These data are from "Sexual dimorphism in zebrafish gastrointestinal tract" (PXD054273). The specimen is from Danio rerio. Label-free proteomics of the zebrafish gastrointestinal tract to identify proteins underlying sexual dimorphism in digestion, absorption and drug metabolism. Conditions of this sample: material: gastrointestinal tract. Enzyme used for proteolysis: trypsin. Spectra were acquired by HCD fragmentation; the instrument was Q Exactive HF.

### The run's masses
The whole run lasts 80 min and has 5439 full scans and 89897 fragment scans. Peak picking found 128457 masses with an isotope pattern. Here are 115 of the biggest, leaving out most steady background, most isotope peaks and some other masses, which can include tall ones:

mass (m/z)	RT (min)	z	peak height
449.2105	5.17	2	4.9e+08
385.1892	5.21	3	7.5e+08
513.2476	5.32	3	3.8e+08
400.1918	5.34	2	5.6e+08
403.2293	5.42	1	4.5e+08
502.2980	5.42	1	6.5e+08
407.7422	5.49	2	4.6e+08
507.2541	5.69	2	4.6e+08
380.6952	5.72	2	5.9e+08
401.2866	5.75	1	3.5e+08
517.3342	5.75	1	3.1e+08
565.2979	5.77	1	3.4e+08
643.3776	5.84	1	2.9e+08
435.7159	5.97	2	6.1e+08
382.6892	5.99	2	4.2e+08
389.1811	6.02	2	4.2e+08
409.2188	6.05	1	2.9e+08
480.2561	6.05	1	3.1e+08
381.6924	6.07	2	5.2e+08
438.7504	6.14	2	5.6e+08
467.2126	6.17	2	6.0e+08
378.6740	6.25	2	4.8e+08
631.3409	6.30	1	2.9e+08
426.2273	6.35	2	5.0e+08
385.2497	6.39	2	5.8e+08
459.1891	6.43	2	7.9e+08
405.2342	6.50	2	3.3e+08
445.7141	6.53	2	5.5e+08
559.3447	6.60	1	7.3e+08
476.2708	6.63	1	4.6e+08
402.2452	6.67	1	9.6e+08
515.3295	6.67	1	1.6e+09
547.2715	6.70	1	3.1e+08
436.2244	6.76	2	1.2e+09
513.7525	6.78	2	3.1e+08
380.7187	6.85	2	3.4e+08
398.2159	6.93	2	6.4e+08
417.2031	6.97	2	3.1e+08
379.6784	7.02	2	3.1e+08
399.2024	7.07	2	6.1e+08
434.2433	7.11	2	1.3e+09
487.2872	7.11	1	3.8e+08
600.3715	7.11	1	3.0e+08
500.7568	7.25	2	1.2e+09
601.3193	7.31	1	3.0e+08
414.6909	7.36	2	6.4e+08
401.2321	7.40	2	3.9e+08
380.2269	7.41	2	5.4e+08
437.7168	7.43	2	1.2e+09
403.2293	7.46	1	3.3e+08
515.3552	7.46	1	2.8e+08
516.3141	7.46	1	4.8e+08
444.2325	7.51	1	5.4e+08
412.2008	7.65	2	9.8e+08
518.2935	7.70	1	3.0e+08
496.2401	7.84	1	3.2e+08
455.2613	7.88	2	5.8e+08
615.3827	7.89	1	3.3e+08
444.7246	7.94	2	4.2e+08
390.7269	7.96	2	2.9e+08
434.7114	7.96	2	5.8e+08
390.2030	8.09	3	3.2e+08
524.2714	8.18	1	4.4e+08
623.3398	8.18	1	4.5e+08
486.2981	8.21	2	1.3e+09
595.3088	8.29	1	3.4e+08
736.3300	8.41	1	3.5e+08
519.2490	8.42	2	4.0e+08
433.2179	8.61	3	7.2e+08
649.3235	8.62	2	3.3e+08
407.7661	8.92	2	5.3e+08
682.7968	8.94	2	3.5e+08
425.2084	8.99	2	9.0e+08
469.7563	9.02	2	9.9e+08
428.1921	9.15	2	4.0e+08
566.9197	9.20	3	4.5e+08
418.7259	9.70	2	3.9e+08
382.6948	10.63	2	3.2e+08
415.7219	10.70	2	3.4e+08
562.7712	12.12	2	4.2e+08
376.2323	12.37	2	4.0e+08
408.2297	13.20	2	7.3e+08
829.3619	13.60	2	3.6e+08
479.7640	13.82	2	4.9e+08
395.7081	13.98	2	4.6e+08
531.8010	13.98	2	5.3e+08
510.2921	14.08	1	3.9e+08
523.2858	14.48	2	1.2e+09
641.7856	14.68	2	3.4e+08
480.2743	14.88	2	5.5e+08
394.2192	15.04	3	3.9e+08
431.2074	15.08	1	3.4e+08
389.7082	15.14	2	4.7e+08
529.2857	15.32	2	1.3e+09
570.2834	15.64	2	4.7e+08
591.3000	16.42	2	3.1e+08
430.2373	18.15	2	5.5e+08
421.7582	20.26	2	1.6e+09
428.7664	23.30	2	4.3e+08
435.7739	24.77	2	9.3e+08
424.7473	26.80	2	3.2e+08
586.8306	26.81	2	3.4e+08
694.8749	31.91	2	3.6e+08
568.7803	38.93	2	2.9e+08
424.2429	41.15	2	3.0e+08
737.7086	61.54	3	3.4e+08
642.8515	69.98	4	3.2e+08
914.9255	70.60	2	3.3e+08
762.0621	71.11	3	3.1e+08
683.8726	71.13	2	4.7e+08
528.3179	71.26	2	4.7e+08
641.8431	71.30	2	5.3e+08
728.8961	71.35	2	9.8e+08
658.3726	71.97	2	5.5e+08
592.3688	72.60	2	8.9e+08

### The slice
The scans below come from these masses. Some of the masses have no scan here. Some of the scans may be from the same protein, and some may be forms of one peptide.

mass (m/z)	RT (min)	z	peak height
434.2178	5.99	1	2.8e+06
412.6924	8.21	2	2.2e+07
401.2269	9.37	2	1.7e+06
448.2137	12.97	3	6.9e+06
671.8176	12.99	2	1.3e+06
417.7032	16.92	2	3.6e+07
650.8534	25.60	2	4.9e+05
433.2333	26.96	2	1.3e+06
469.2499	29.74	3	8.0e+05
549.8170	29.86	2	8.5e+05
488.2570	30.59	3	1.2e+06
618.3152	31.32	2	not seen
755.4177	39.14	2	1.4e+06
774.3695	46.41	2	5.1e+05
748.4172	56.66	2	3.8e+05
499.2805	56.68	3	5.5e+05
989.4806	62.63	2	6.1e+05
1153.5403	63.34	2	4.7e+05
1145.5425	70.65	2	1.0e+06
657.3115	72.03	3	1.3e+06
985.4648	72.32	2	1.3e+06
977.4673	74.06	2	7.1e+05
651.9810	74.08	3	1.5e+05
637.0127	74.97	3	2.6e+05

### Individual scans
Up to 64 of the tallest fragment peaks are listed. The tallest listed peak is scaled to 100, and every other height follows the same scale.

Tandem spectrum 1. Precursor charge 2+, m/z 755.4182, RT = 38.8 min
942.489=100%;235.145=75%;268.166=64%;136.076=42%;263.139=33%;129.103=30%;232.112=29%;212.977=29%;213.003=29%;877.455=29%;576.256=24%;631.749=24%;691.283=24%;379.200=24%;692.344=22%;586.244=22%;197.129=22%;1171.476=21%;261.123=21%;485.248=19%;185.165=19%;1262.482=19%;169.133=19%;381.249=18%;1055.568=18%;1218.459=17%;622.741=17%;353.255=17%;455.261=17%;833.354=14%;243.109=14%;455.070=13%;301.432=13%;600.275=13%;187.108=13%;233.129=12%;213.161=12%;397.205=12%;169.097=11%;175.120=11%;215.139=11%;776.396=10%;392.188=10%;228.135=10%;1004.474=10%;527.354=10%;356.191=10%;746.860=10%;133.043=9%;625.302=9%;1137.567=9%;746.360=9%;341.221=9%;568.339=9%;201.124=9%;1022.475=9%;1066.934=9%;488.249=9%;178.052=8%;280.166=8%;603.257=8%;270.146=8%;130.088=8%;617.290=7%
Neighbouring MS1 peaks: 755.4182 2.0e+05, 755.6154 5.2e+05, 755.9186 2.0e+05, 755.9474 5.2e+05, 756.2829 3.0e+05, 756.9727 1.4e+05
Putative peptide: IVQNIPNNDLIEK
Assignment confidence: 60%
Marked peaks: 942.49 = y8 | 129.10 = y1-H2O | 185.17 = a2 | 1055.57 = y9 | 455.26 = b4 | 213.16 = b2 | 341.22 = b3 | 568.34 = b5 | 130.09 = y1-NH3

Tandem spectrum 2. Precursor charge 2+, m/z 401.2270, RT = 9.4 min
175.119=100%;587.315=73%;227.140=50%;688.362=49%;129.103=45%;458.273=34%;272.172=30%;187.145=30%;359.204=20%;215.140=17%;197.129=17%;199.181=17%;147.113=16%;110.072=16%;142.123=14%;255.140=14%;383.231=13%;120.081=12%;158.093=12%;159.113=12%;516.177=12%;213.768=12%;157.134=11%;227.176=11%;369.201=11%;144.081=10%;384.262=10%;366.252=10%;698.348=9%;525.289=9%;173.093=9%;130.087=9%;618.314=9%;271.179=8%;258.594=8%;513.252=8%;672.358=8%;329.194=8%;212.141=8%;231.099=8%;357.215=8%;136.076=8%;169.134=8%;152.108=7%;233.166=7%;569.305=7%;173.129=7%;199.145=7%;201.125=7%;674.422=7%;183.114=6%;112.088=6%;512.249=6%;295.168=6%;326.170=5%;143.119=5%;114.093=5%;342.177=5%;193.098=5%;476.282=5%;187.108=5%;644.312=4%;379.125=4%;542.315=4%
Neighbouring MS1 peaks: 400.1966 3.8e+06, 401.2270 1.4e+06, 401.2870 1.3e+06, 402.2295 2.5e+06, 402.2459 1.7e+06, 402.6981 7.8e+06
Putative peptide: LTEVSPR
Assignment confidence: 99%
Marked peaks: 175.12 = y1 | 587.32 = y5 | 688.36 = y6 | 458.27 = y4 | 272.17 = y2 | 187.15 = a2 | 359.20 = y3 | 215.14 = b2 | 197.13 = b2-H2O | 158.09 = y1-NH3 | 159.11 = internal VS-CO | 231.10 = internal TE | 569.31 = y5-H2O | 112.09 = imm R-NH3 | 326.17 = b3-H2O | 342.18 = y3-NH3 | 187.11 = internal VS

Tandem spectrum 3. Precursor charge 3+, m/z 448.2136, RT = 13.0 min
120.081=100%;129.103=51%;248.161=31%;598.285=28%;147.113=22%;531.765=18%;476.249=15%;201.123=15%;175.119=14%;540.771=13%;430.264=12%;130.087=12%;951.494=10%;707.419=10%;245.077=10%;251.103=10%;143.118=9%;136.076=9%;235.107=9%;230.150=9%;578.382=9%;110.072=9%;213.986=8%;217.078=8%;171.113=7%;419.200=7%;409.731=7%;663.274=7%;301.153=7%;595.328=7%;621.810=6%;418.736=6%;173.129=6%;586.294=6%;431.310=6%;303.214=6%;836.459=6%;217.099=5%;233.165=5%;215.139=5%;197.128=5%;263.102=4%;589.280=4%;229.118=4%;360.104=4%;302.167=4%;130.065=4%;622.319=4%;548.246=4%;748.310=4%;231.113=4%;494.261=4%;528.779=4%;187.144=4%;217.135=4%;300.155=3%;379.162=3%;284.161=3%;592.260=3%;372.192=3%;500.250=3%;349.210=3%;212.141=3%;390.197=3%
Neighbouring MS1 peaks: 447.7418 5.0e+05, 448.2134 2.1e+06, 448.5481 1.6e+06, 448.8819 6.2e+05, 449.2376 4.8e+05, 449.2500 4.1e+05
Putative peptide: FDEDEEFKKR
Assignment confidence: 99%
Marked peaks: 120.08 = imm F | 598.29 = y9++ | 531.77 = y8-H2O++ | 476.25 = y7++ | 175.12 = y1 | 540.77 = y8++ | 951.49 = y7 | 707.42 = y5 | 245.08 = internal DE | 235.11 = a2 | 578.38 = y4 | 409.73 = y6-H2O++ | 418.74 = y6++ | 431.31 = y3 | 303.21 = y2 | 836.46 = y6 | 263.10 = b2 | 589.28 = y9-H2O++ | 360.10 = internal DED

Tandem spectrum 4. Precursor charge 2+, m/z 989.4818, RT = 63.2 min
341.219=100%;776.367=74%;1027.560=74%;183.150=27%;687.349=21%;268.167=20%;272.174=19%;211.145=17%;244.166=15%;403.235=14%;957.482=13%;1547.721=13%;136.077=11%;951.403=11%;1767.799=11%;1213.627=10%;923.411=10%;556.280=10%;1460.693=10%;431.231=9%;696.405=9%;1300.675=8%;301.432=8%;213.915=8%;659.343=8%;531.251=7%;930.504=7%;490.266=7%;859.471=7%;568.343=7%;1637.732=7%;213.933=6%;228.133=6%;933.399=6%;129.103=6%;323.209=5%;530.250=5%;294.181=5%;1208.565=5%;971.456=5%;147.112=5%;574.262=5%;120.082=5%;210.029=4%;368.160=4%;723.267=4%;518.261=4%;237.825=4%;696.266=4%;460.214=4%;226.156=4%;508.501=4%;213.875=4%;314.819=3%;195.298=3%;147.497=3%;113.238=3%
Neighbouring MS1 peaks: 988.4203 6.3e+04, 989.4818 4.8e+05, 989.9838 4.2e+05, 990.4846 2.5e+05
Putative peptide: PIGYSC[Carbamidomethyl]SWPAYQGGLPPK
Assignment confidence: 99%
Marked peaks: 341.22 = y3 | 1027.56 = y10 | 183.15 = a2 | 268.17 = b3 | 211.15 = b2 | 244.17 = y2 | 403.24 = a4 | 1547.72 = y14 | 136.08 = imm Y | 951.40 = b8 | 1767.80 = y16 | 1213.63 = y11 | 923.41 = a8 | 1460.69 = y13 | 431.23 = b4 | 696.41 = y7 | 1300.68 = y12 | 930.50 = y9 | 490.27 = a5 | 859.47 = y8 | 568.34 = y6 | 1637.73 = b15 | 228.13 = internal GGL | 933.40 = b8-H2O | 129.10 = y1-H2O | 323.21 = y3-H2O | 147.11 = y1 | 574.26 = internal PAYQGG | 518.26 = b5 | 226.16 = y2-H2O

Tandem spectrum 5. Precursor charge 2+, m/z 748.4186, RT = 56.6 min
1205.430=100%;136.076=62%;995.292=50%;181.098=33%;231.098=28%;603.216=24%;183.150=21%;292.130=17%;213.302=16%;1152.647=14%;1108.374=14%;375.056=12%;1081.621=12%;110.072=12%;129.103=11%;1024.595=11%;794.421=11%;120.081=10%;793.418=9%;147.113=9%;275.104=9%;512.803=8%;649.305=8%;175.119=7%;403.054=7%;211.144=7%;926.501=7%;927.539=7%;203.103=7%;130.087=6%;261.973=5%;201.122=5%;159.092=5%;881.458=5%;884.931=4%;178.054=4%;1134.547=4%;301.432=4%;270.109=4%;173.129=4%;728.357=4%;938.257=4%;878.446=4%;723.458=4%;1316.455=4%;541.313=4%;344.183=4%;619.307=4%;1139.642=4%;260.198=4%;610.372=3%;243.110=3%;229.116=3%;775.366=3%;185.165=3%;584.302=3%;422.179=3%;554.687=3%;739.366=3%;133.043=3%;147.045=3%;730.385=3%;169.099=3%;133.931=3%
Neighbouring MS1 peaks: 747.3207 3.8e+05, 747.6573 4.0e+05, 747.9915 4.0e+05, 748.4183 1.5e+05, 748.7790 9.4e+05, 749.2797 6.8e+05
Putative peptide: TEIAGPGFINVHLK
Assignment confidence: 99%
Marked peaks: 231.10 = b2 | 1152.65 = y11 | 1081.62 = y10 | 110.07 = imm H | 129.10 = y1-H2O | 1024.60 = y9 | 120.08 = imm F | 147.11 = y1 | 512.80 = y9++ | 927.54 = y8 | 203.10 = a2 | 130.09 = y1-NH3 | 723.46 = y6 | 541.31 = y10++ | 344.18 = b3 | 260.20 = y2 | 610.37 = y5

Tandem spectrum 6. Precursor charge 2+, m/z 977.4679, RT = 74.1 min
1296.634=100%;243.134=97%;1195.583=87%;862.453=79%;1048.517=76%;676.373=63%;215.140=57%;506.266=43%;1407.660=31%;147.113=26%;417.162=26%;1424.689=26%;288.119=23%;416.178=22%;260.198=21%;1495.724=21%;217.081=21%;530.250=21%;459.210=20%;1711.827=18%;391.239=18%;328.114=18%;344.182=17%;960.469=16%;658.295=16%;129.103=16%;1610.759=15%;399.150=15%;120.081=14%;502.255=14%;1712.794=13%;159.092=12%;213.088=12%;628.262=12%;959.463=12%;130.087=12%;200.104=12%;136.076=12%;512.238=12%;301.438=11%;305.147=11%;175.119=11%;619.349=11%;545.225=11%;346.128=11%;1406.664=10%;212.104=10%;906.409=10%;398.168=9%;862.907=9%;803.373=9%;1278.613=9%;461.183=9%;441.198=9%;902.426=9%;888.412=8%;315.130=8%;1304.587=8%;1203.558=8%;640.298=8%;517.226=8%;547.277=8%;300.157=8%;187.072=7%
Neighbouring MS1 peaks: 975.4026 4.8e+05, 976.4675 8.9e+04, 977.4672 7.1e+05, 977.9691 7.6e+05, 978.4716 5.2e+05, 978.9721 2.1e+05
Putative peptide: IETDAQTFADWGIDMLK
Assignment confidence: 99%
Marked peaks: 1296.63 = y11 | 243.13 = b2 | 1195.58 = y10 | 862.45 = y7 | 1048.52 = y9 | 676.37 = y6 | 215.14 = a2 | 506.27 = y4 | 1407.66 = y12-NH3 | 147.11 = y1 | 417.16 = internal ETDA | 1424.69 = y12 | 288.12 = internal TDA | 416.18 = internal TDAQ | 260.20 = y2 | 1495.72 = y13 | 217.08 = internal TD | 530.25 = b5 | 459.21 = b4 | 391.24 = y3 | 328.11 = internal ETD-H2O | 344.18 = b3 | 129.10 = y1-H2O | 1610.76 = y14 | 120.08 = imm F | 502.26 = a5 | 159.09 = imm W | 130.09 = y1-NH3 | 200.10 = internal AQ | 512.24 = b5-H2O | 619.35 = y5 | 346.13 = internal ETD | 1278.61 = y11-H2O | 441.20 = b4-H2O | 888.41 = b8-H2O | 315.13 = internal DAQ | 640.30 = b6-H2O | 187.07 = internal DA

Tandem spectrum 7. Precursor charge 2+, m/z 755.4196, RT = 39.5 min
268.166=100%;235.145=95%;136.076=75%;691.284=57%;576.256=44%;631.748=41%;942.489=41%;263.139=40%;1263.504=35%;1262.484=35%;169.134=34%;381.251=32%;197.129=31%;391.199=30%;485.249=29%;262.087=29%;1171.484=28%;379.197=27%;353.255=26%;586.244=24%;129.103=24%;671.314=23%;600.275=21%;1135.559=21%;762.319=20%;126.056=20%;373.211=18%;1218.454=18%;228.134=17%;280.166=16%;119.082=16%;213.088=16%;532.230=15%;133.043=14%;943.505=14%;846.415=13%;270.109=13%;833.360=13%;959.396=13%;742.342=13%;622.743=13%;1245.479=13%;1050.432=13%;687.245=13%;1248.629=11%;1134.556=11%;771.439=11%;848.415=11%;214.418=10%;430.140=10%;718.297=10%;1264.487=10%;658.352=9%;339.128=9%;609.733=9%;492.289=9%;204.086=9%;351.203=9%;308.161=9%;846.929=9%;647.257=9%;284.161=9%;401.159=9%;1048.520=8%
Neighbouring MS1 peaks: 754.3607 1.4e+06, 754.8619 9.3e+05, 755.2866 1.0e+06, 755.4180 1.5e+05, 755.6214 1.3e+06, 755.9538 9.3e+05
Putative peptide: IVQNIPNNDLIEK
Assignment confidence: 60%
Marked peaks: 942.49 = y8 | 129.10 = y1-H2O

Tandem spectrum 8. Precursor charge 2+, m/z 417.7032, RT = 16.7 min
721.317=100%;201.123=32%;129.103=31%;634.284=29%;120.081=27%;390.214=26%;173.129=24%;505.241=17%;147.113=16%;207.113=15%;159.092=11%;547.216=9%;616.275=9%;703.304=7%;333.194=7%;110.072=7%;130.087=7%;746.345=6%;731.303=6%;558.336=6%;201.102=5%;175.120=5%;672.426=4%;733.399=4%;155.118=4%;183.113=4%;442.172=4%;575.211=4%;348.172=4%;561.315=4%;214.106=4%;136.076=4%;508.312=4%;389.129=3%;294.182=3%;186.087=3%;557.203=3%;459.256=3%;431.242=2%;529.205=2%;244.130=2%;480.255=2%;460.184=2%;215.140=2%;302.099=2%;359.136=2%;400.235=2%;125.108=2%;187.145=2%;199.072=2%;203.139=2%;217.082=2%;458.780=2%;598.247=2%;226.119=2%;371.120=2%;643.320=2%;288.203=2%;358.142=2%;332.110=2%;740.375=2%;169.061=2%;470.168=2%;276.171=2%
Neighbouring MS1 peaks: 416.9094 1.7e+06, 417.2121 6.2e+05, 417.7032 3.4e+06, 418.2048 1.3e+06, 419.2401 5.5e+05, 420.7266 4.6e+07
Putative peptide: LSEDGWK
Assignment confidence: 99%
Marked peaks: 721.32 = y6 | 201.12 = b2 | 129.10 = y1-H2O | 634.28 = y5 | 390.21 = y3 | 173.13 = a2 | 505.24 = y4 | 147.11 = y1 | 159.09 = imm W | 616.28 = y5-H2O | 703.30 = y6-H2O | 333.19 = y2 | 130.09 = y1-NH3 | 183.11 = b2-H2O | 389.13 = internal SEDG | 302.10 = internal EDG | 359.14 = internal DGW | 199.07 = internal SE-H2O | 217.08 = internal SE | 332.11 = internal SED

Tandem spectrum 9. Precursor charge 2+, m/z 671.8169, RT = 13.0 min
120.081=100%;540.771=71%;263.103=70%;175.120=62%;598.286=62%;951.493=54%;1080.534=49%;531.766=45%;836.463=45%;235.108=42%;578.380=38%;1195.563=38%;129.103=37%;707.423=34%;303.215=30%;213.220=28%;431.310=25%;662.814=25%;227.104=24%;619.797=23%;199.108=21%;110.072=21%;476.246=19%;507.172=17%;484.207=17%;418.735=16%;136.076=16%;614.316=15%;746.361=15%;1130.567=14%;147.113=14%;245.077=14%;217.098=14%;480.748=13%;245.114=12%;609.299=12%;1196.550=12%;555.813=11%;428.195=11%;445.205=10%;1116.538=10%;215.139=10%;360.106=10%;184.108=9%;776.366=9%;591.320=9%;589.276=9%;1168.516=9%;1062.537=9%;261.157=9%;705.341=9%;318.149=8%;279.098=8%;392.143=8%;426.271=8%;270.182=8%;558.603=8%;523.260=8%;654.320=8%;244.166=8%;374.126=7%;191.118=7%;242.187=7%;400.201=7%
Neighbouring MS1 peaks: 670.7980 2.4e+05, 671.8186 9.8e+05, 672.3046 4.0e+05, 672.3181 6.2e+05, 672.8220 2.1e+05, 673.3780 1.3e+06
Same neutral mass as scan 3, at another charge and at about the same time. Recurring here: scan 3's y4, y5, y6, y6++, y7, y7++, y8++ and y9++.
Putative peptide: FDEDEEFKKR
Assignment confidence: 99%
Marked peaks: 120.08 = imm F | 540.77 = y8++ | 263.10 = b2 | 175.12 = y1 | 598.29 = y9++ | 951.49 = y7 | 1080.53 = y8 | 531.77 = y8-H2O++ | 836.46 = y6 | 235.11 = a2 | 578.38 = y4 | 1195.56 = y9 | 707.42 = y5 | 303.22 = y2 | 431.31 = y3 | 662.81 = precursor-H2O++ | 476.25 = y7++ | 507.17 = b4 | 418.74 = y6++ | 245.08 = internal DE | 360.11 = internal DED | 589.28 = y9-H2O++ | 1168.52 = b9 | 392.14 = b3

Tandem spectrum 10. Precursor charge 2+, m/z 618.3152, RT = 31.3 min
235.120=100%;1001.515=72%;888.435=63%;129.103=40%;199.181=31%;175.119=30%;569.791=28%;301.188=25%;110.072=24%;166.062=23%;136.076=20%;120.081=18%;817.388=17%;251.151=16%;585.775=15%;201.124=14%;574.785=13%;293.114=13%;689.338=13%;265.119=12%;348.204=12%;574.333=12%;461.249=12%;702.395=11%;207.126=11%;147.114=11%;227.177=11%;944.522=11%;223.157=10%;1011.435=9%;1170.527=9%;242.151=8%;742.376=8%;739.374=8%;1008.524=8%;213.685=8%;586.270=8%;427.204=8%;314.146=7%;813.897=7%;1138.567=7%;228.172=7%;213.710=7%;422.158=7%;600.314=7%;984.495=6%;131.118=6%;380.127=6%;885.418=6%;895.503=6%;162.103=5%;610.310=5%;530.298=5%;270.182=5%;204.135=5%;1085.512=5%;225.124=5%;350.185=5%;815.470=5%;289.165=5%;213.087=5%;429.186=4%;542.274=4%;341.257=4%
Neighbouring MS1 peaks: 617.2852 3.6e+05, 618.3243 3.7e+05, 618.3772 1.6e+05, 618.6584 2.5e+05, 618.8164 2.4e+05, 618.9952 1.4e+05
Putative peptide: PHLAQYVHDR
Assignment confidence: 99%
Marked peaks: 235.12 = b2 | 1001.52 = y8 | 888.44 = y7 | 175.12 = y1 | 569.79 = y9++ | 110.07 = imm H | 136.08 = imm Y | 817.39 = y6 | 251.15 = internal HL | 689.34 = y5 | 348.20 = b3 | 207.13 = a2 | 223.16 = internal HL-CO | 427.20 = y3 | 1138.57 = y9 | 984.50 = y8-NH3

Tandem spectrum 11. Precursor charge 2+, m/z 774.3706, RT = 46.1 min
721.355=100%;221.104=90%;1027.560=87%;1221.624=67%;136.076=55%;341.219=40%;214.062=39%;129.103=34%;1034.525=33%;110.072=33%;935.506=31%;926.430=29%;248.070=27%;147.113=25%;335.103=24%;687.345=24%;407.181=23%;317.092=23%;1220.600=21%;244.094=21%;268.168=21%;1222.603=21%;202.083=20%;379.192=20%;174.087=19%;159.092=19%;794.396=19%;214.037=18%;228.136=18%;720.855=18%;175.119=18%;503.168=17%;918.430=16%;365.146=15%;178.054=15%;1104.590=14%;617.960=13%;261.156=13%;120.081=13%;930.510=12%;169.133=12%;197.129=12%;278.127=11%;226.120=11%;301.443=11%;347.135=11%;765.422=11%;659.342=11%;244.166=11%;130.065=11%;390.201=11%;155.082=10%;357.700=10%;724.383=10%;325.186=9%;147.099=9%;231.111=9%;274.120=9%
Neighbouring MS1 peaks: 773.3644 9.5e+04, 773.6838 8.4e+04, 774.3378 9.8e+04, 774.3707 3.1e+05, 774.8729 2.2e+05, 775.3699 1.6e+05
Compared with scan 4, this peptide measures about 430.22 Da lighter. Recurring here: scan 4's y1, y2, y3, y9 and y10.
Putative peptide: SC[Carbamidomethyl]SWPAYQGGLPPK
Assignment confidence: 99%
Marked peaks: 1027.56 = y10 | 136.08 = imm Y | 341.22 = y3 | 129.10 = y1-H2O | 248.07 = b2 | 147.11 = y1 | 335.10 = b3 | 317.09 = b3-H2O | 268.17 = internal GLP | 159.09 = imm W | 228.14 = internal GGL | 503.17 = b4-H2O | 930.51 = y9 | 244.17 = y2 | 325.19 = internal GGLP

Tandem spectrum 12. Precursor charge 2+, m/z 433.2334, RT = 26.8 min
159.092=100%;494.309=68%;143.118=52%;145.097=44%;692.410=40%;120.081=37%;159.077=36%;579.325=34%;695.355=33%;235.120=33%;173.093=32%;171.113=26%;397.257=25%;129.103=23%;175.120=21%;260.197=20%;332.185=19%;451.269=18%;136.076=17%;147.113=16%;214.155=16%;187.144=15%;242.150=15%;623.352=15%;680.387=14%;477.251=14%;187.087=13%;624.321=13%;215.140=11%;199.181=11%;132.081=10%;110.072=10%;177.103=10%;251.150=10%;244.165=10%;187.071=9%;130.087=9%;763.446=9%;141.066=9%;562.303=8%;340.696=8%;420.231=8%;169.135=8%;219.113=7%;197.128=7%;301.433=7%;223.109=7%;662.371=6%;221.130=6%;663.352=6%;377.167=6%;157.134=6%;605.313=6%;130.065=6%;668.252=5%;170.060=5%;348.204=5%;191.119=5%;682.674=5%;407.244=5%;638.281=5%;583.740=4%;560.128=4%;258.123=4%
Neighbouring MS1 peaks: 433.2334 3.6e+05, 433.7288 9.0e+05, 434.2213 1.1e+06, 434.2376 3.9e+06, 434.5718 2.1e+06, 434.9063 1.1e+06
Putative peptide: AVAFGC[Carbamidomethyl]IK
Assignment confidence: 99%
Marked peaks: 143.12 = a2 | 120.08 = imm F | 695.36 = y6 | 171.11 = b2 | 129.10 = y1-H2O | 260.20 = y2 | 147.11 = y1 | 214.16 = a3 | 242.15 = b3 | 477.25 = y4 | 624.32 = y5 | 130.09 = y1-NH3 | 420.23 = y3

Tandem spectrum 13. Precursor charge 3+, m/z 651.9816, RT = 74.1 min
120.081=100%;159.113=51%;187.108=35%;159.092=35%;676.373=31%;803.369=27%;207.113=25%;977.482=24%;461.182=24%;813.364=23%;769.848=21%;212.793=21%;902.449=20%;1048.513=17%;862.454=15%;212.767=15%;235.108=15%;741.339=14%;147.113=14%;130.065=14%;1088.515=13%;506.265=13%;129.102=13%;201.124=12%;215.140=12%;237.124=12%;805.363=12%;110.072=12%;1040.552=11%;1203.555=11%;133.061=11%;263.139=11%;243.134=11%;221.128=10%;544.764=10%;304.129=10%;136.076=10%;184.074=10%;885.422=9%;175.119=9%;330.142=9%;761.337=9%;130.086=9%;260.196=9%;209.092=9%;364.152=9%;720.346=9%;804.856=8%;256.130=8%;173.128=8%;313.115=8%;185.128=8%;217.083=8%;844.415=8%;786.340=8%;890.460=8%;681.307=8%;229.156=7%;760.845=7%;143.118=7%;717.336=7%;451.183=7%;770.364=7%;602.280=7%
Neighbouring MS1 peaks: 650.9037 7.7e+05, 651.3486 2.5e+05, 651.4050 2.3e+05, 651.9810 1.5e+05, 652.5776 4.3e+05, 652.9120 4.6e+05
The same neutral mass as scan 6, at another charge and at about the same time. The peaks in common include that scan's b2, y1, y2, y4, y6, y7 and y9.
Putative peptide: IETDAQTFADWGIDMLK
Assignment confidence: 99%
Marked peaks: 120.08 = imm F | 159.09 = imm W | 676.37 = y6 | 977.48 = y8 | 1048.51 = y9 | 862.45 = y7 | 741.34 = b7-H2O | 147.11 = y1 | 506.27 = y4 | 129.10 = y1-H2O | 215.14 = a2 | 243.13 = b2 | 130.09 = y1-NH3 | 260.20 = y2

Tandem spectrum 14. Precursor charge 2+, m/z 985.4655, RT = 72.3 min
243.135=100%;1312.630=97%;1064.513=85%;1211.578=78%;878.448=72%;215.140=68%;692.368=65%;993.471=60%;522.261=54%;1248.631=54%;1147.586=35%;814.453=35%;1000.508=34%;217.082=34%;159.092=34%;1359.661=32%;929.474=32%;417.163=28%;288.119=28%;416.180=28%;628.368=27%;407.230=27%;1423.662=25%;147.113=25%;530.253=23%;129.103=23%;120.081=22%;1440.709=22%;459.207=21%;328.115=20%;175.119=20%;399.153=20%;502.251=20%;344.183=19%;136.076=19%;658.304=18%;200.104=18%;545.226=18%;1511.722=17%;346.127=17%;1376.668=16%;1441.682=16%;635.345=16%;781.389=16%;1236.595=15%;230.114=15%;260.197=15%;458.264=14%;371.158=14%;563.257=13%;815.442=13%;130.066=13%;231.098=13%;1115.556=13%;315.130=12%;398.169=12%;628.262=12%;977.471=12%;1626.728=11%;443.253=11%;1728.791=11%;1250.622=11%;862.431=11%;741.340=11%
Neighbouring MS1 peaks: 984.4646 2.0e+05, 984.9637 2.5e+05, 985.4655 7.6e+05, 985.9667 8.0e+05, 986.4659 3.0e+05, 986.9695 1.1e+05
Relative to scan 13, the neutral mass is about 15.99 Da heavier. The peaks in common include that scan's b2, y1 and y2. Moved by the same mass: scan 13's y4 to 522.26, y6 to 692.37, y7 to 878.45, y8 to 993.47, y9 to 1064.51.
Putative peptide: IETDAQTFADWGIDM[Oxidation]LK
Assignment confidence: 99%
Marked peaks: 243.14 = b2 | 1312.63 = y11 | 1064.51 = y9 | 1211.58 = y10 | 878.45 = y7 | 215.14 = a2 | 692.37 = y6 | 993.47 = y8 | 522.26 = y4 | 1248.63 = y11-CH4SO | 1147.59 = y10-CH4SO | 814.45 = y7-CH4SO | 1000.51 = y9-CH4SO | 217.08 = internal TD | 159.09 = imm W | 929.47 = y8-CH4SO | 417.16 = internal ETDA | 288.12 = internal TDA | 416.18 = internal TDAQ | 628.37 = y6-CH4SO | 407.23 = y3 | 1423.66 = y12-NH3 | 147.11 = y1 | 530.25 = b5 | 129.10 = y1-H2O | 120.08 = imm F | 459.21 = b4 | 328.12 = internal ETD-H2O | 502.25 = a5 | 344.18 = b3 | 658.30 = b6 | 200.10 = internal AQ | 1511.72 = y13 | 346.13 = internal ETD | 635.35 = y5 | 230.11 = internal QT | 260.20 = y2 | 458.26 = y4-CH4SO | 231.10 = internal ET | 315.13 = internal DAQ | 977.47 = b9 | 1626.73 = y14 | 741.34 = b7-H2O

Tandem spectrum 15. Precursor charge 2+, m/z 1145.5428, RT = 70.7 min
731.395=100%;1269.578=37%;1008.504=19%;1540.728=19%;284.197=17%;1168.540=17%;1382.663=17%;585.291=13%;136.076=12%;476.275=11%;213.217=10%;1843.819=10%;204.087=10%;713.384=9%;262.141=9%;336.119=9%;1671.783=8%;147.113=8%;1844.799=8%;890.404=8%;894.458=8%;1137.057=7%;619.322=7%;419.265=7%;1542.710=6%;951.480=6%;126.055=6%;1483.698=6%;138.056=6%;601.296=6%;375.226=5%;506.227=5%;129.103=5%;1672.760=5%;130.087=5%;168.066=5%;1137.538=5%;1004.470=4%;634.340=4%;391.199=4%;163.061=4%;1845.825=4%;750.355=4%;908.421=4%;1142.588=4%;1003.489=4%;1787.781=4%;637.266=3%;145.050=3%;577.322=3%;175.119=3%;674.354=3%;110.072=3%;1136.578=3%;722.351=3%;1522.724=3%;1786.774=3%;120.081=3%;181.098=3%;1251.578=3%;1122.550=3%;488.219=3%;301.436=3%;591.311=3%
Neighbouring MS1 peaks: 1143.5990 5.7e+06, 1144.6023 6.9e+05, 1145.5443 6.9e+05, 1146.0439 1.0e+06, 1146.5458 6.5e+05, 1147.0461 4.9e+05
Putative peptide: LGIYGDMGTLTC[Carbamidomethyl]GGYPGTTLDK
Assignment confidence: 99%
Marked peaks: 731.40 = y7 | 1269.58 = y12 | 1008.50 = y10 | 1540.73 = y15 | 284.20 = b3 | 1168.54 = y11 | 1382.66 = y13 | 585.29 = internal PGTTLD | 136.08 = imm Y | 476.28 = y4 | 1843.82 = y18 | 713.38 = y7-H2O | 262.14 = y2 | 336.12 = internal YGD | 1671.78 = y16 | 147.11 = y1 | 890.40 = b9-H2O | 894.46 = y8 | 951.48 = y9 | 1483.70 = y14 | 601.30 = b6-H2O | 375.23 = y3 | 129.10 = y1-H2O | 130.09 = y1-NH3 | 634.34 = y6 | 391.20 = internal GIYG | 750.36 = b7 | 908.42 = b9 | 1003.49 = b10-H2O | 1787.78 = y17 isotope | 577.32 = y5 | 722.35 = a7 | 1522.72 = y15-H2O | 1786.77 = y17 | 1251.58 = y12-H2O | 1122.55 = b11

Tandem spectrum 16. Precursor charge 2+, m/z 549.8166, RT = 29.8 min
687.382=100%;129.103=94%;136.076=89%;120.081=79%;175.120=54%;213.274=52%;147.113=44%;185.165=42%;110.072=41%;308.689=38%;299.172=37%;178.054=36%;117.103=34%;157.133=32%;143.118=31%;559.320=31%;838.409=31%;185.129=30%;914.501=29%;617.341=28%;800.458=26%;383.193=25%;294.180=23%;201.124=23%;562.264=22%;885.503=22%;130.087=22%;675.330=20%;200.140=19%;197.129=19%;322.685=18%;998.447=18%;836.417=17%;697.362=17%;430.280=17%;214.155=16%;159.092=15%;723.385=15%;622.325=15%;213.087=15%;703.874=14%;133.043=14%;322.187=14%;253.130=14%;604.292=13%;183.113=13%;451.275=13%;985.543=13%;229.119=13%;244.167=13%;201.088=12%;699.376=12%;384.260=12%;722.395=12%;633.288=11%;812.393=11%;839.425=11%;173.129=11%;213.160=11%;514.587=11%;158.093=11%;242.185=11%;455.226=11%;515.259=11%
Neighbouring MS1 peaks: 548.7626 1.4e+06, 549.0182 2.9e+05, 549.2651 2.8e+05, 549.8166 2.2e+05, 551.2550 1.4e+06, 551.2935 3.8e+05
Putative peptide: LANIQEAALR
Assignment confidence: 99%
Marked peaks: 687.38 = y6 | 175.12 = y1 | 299.17 = b3 | 157.13 = a2 | 559.32 = y5 | 185.13 = b2 | 914.50 = y8 | 800.46 = y7 | 430.28 = y4 | 985.54 = y9 | 722.40 = b7-H2O | 158.09 = y1-NH3

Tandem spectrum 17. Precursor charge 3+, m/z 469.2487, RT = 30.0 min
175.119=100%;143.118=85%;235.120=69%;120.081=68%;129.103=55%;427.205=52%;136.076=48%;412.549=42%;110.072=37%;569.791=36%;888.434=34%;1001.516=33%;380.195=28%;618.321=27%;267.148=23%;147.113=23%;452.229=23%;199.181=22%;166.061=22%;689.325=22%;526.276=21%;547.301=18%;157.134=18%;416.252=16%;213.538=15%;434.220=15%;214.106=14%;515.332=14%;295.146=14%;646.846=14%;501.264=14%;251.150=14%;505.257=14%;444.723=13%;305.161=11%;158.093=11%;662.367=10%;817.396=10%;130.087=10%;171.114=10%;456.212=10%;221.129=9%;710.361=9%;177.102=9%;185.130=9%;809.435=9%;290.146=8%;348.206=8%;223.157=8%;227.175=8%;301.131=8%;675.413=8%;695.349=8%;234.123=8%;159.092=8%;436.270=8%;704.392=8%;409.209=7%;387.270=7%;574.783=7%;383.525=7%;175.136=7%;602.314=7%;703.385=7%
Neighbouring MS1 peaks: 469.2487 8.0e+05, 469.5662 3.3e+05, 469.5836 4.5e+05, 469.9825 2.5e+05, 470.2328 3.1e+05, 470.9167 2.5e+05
Relative to scan 10, this peptide measures about 170.11 Da heavier. Recurring here: scan 10's y1, y3, y5, y6, y7, y8 and y9++.
Putative peptide: GIPHLAQYVHDR
Assignment confidence: 99%
Marked peaks: 175.12 = y1 | 143.12 = a2 | 235.12 = internal PH | 427.21 = y3 | 136.08 = imm Y | 412.55 = y10+++ | 110.07 = imm H | 569.79 = y9++ | 888.43 = y7 | 1001.52 = y8 | 380.20 = y9+++ | 618.32 = y10++ | 689.33 = y5 | 526.28 = y4 | 547.30 = internal PHLAQ | 157.13 = internal LA-CO | 214.11 = y3++ | 501.26 = y8++ | 251.15 = internal HL | 444.72 = y7++ | 158.09 = y1-NH3 | 817.40 = y6 | 171.11 = b2 | 710.36 = internal PHLAQY | 185.13 = internal LA | 290.15 = y2 | 348.21 = internal IPH | 223.16 = internal HL-CO | 409.21 = y6++

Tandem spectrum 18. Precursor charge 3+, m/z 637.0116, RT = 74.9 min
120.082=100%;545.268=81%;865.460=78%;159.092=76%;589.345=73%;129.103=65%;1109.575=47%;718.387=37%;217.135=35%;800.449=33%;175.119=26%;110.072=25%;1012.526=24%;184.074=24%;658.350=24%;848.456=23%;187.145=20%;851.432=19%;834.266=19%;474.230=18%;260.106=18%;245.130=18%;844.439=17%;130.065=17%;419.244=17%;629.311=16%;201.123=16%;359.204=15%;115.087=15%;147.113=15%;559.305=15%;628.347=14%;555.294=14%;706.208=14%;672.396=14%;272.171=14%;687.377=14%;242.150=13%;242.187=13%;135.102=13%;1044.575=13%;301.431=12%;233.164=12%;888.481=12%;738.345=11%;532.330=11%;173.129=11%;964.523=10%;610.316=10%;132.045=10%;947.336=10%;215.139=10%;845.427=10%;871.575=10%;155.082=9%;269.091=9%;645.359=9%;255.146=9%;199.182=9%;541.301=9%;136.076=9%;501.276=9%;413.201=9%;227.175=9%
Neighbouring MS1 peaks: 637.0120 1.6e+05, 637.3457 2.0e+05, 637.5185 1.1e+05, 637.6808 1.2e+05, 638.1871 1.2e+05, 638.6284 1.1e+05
Putative peptide: LKDTTLQPFFEGLFPR
Assignment confidence: 99%
Marked peaks: 120.08 = imm F | 865.46 = y7 | 589.35 = y5 | 1109.58 = y9 | 718.39 = y6 | 800.45 = b7 | 175.12 = y1 | 1012.53 = y8 | 419.24 = y3 | 559.31 = b5 | 555.29 = y9++ | 672.40 = b6 | 272.17 = y2 | 242.19 = b2 | 1044.58 = b9 | 532.33 = y4 | 610.32 = y10-H2O++ | 255.15 = y2-NH3 | 541.30 = b5-H2O

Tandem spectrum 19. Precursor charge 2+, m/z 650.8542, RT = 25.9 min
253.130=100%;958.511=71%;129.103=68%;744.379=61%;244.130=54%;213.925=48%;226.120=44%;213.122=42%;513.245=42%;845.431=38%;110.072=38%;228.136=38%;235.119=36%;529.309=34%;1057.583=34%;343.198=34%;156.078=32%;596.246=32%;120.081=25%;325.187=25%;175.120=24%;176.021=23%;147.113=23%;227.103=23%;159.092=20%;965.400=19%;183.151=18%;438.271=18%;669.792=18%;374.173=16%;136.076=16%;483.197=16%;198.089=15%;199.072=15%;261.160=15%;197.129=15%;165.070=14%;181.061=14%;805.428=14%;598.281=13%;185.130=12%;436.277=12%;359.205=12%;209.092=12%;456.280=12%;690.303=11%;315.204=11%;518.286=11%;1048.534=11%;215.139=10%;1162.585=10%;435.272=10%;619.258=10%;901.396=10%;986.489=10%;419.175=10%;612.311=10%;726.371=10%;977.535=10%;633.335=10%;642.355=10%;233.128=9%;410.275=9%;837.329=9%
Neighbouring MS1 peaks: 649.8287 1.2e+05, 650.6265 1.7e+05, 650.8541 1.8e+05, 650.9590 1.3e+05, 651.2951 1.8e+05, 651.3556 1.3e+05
Putative peptide: DKVLTPEELEK
Assignment confidence: 99%
Marked peaks: 958.51 = y8 | 129.10 = y1-H2O | 744.38 = y6 | 244.13 = b2 | 226.12 = b2-H2O | 845.43 = y7 | 1057.58 = y9 | 343.20 = b3 | 325.19 = b3-H2O | 147.11 = y1 | 227.10 = b2-NH3 | 438.27 = b4-H2O | 456.28 = b4 | 315.20 = a3 | 518.29 = y4 | 726.37 = y6-H2O

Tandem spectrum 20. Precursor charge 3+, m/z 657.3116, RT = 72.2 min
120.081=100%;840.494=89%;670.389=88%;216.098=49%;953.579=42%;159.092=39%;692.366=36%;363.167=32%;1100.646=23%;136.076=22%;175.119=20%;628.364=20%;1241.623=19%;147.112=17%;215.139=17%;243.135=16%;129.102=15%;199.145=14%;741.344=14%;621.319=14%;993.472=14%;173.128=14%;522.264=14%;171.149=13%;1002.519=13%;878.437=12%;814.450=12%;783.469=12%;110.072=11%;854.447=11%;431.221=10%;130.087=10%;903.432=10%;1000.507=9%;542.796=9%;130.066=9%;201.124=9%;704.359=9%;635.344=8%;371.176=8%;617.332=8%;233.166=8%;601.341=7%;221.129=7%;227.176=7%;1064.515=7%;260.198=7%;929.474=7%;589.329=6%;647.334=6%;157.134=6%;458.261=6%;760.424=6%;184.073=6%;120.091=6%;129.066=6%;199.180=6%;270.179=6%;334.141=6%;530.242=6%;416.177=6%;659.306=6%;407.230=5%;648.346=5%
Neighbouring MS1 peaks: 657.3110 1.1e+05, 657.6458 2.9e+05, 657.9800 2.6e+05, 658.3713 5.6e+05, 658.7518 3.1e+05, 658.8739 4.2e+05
The same neutral mass as scan 14, at another charge and at about the same time. The peaks in common include that scan's y2, y3, y4, y5, y6, y7, y8 and y9.
Putative peptide: IETDAQTFADWGIDM[Oxidation]LK
Assignment confidence: 99%
Marked peaks: 120.08 = imm F | 159.09 = imm W | 692.37 = y6 | 628.36 = y6-CH4SO | 147.11 = y1 | 215.14 = a2 | 243.14 = b2 | 129.10 = y1-H2O | 741.34 = b7-H2O | 993.47 = y8 | 522.26 = y4 | 878.44 = y7 | 814.45 = y7-CH4SO | 431.22 = y7-NH3++ | 130.09 = y1-NH3 | 1000.51 = y9-CH4SO | 635.34 = y5 | 617.33 = y5-H2O | 1064.52 = y9 | 260.20 = y2 | 929.47 = y8-CH4SO | 458.26 = y4-CH4SO | 334.14 = internal FAD | 530.24 = b5 | 416.18 = internal TDAQ | 407.23 = y3

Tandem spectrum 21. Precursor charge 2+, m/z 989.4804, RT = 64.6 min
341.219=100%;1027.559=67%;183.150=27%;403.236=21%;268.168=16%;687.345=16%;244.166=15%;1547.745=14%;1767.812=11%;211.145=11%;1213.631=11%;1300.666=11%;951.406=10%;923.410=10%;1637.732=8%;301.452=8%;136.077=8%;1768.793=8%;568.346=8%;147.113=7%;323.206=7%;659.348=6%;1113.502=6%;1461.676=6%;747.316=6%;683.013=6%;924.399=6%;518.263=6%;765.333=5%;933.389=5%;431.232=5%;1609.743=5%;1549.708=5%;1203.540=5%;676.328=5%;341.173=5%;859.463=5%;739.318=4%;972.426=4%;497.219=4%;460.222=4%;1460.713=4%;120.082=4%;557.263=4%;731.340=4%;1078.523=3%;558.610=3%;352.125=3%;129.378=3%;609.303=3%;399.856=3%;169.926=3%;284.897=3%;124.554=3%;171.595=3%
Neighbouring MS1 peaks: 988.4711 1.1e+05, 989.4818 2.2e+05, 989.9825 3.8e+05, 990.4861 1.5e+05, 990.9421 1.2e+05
Same precursor as scan 4. The peaks in common include scan 4's y6, y8, y10, y11, y12, y13, y14 and y16.
Putative peptide: PIGYSC[Carbamidomethyl]SWPAYQGGLPPK
Assignment confidence: 99%
Marked peaks: 341.22 = y3 | 1027.56 = y10 | 183.15 = a2 | 403.24 = a4 | 268.17 = b3 | 244.17 = y2 | 1547.75 = y14 | 1767.81 = y16 | 211.15 = b2 | 1213.63 = y11 | 1300.67 = y12 | 951.41 = b8 | 923.41 = a8 | 1637.73 = b15 | 136.08 = imm Y | 568.35 = y6 | 147.11 = y1 | 323.21 = y3-H2O | 747.32 = b7-H2O | 518.26 = b5 | 765.33 = b7 | 933.39 = b8-H2O | 431.23 = b4 | 1609.74 = a15 | 859.46 = y8 | 460.22 = internal PAYQ | 1460.71 = y13

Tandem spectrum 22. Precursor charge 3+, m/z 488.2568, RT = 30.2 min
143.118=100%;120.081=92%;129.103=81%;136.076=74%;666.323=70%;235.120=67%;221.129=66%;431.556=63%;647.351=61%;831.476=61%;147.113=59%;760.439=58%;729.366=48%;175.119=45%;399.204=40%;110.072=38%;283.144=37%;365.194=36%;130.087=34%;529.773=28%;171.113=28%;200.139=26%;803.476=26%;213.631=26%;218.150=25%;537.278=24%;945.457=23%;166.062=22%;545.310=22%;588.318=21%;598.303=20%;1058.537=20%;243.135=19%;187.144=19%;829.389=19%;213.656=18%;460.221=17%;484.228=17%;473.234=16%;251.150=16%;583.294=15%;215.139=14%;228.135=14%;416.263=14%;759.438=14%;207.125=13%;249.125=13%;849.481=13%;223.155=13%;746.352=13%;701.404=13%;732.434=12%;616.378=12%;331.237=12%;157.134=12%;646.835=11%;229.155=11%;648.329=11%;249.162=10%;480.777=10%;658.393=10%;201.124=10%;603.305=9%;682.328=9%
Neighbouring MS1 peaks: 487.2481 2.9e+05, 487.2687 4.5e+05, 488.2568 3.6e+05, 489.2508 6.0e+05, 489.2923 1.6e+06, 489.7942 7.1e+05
Compared with scan 17, the neutral mass is about 57.02 Da heavier. The peaks in common include that scan's b2 and y1. Shifted by that mass, divided by the ion's charge: scan 17's y3 to 484.23, y4 to 583.29, y5 to 746.35, y7 to 945.46, y7++ to 473.23.
Putative peptide: GIPHLAQYVH[Carbamidomethyl]DR
Assignment confidence: 50%
Lower-ranked matches: GIPHLAQYVHD[Carbamidomethyl]R, probability 20%
These differ only in where the modification sits.
Marked peaks (best match): 143.12 = a2 | 136.08 = imm Y | 431.56 = y10+++ | 175.12 = y1 | 399.20 = y9+++ | 110.07 = imm H | 283.14 = y4-H2O++ | 529.77 = y8++ | 171.11 = b2 | 945.46 = y7 | 598.30 = y9++ | 1058.54 = y8 | 484.23 = y3 | 473.23 = y7++ | 583.29 = y4 | 746.35 = y5 | 646.84 = y10++

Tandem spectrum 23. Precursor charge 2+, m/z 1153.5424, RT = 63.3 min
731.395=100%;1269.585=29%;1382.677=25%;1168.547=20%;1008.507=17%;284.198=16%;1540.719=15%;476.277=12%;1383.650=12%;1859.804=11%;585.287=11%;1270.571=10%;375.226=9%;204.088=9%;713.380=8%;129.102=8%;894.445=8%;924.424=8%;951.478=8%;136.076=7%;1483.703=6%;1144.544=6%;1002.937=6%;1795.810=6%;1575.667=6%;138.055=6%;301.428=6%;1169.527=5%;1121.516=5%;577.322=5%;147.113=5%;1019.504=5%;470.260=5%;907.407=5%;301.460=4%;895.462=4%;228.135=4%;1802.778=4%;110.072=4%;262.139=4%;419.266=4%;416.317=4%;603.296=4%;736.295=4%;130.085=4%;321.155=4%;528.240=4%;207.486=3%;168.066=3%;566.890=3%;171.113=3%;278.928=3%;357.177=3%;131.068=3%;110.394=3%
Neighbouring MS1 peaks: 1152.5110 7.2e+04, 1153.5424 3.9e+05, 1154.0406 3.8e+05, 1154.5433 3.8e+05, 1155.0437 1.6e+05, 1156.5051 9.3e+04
Against scan 15, the neutral mass is about 16.00 Da heavier. Shared peaks include scan 15's y8, y9, y10, y11, y12, y13, y14 and y15. Moved by the same mass: scan 15's b9 to 924.42, y17 to 1802.78, y18 to 1859.80.
Putative peptide: LGIYGDM[Oxidation]GTLTC[Carbamidomethyl]GGYPGTTLDK
Assignment confidence: 99%
Marked peaks: 731.40 = y7 | 1269.59 = y12 | 1382.68 = y13 | 1168.55 = y11 | 1008.51 = y10 | 284.20 = b3 | 1540.72 = y15 | 476.28 = y4 | 1859.80 = y18 | 585.29 = internal PGTTLD | 375.23 = y3 | 713.38 = y7-H2O | 129.10 = y1-H2O | 894.45 = y8 | 924.42 = b9 | 951.48 = y9 | 136.08 = imm Y | 1483.70 = y14 | 1144.54 = precursor-H2O++ | 1002.94 = y19-H2O++ | 1575.67 = b15 | 577.32 = y5 | 147.11 = y1 | 1019.50 = b10-H2O | 470.26 = internal PGTTL | 1802.78 = y17 | 262.14 = y2 | 130.09 = y1-NH3 | 171.11 = b2 | 357.18 = internal PGTT

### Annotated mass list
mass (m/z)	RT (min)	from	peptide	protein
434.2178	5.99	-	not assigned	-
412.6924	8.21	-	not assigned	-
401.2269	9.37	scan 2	LTEVSPR	cwc22
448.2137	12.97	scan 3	FDEDEEFKKR	rars1
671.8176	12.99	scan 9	FDEDEEFKKR	rars1
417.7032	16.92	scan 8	LSEDGWK	naga
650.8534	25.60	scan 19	DKVLTPEELEK	rars1
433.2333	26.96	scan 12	AVAFGC[Carbamidomethyl]IK	rars1
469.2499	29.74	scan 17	GIPHLAQYVHDR	naga
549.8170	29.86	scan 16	LANIQEAALR	rars1
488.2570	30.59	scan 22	GIPHLAQYVH[Carbamidomethyl]DR (uncertain)	naga, if the peptide is right
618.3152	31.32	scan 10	PHLAQYVHDR	naga
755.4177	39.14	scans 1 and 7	IVQNIPNNDLIEK (uncertain)	rars1, if the peptide is right
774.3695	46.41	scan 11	SC[Carbamidomethyl]SWPAYQGGLPPK	naga
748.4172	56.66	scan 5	TEIAGPGFINVHLK	rars1
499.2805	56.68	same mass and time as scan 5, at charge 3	TEIAGPGFINVHLK	rars1
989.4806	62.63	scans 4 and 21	PIGYSC[Carbamidomethyl]SWPAYQGGLPPK	naga
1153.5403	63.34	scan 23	LGIYGDM[Oxidation]GTLTC[Carbamidomethyl]GGYPGTTLDK	naga
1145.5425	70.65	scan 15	LGIYGDMGTLTC[Carbamidomethyl]GGYPGTTLDK	naga
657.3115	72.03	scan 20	IETDAQTFADWGIDM[Oxidation]LK	naga
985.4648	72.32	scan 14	IETDAQTFADWGIDM[Oxidation]LK	naga
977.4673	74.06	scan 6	IETDAQTFADWGIDMLK	naga
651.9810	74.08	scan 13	IETDAQTFADWGIDMLK	naga
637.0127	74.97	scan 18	LKDTTLQPFFEGLFPR	cwc22

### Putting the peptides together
- Scans 2 and 18: 2 peptides of Pre-mRNA-splicing factor CWC22 homolog (cwc22, Q08C72). These scans cover residues 398-404 and 697-712 of its 985 residues.
- Scans 3, 5, 9, 12, 16 and 19: 5 peptides of Arginine--tRNA ligase, cytoplasmic (rars1, Q7ZVF4). These scans cover residues 155-168, 281-290, 484-494, 498-505 and 548-557 of its 661 residues. Scans 1 and 7 may belong here too.
- Scans 4, 6, 8, 10, 11, 13, 14, 15, 17, 20, 21 and 23: 7 peptides of Alpha-galactosidase (naga, A0A0R4IJL2). These scans cover residues 62-68, 102-113, 117-155 and 183-200 of its 437 residues. Scan 22 may belong here too.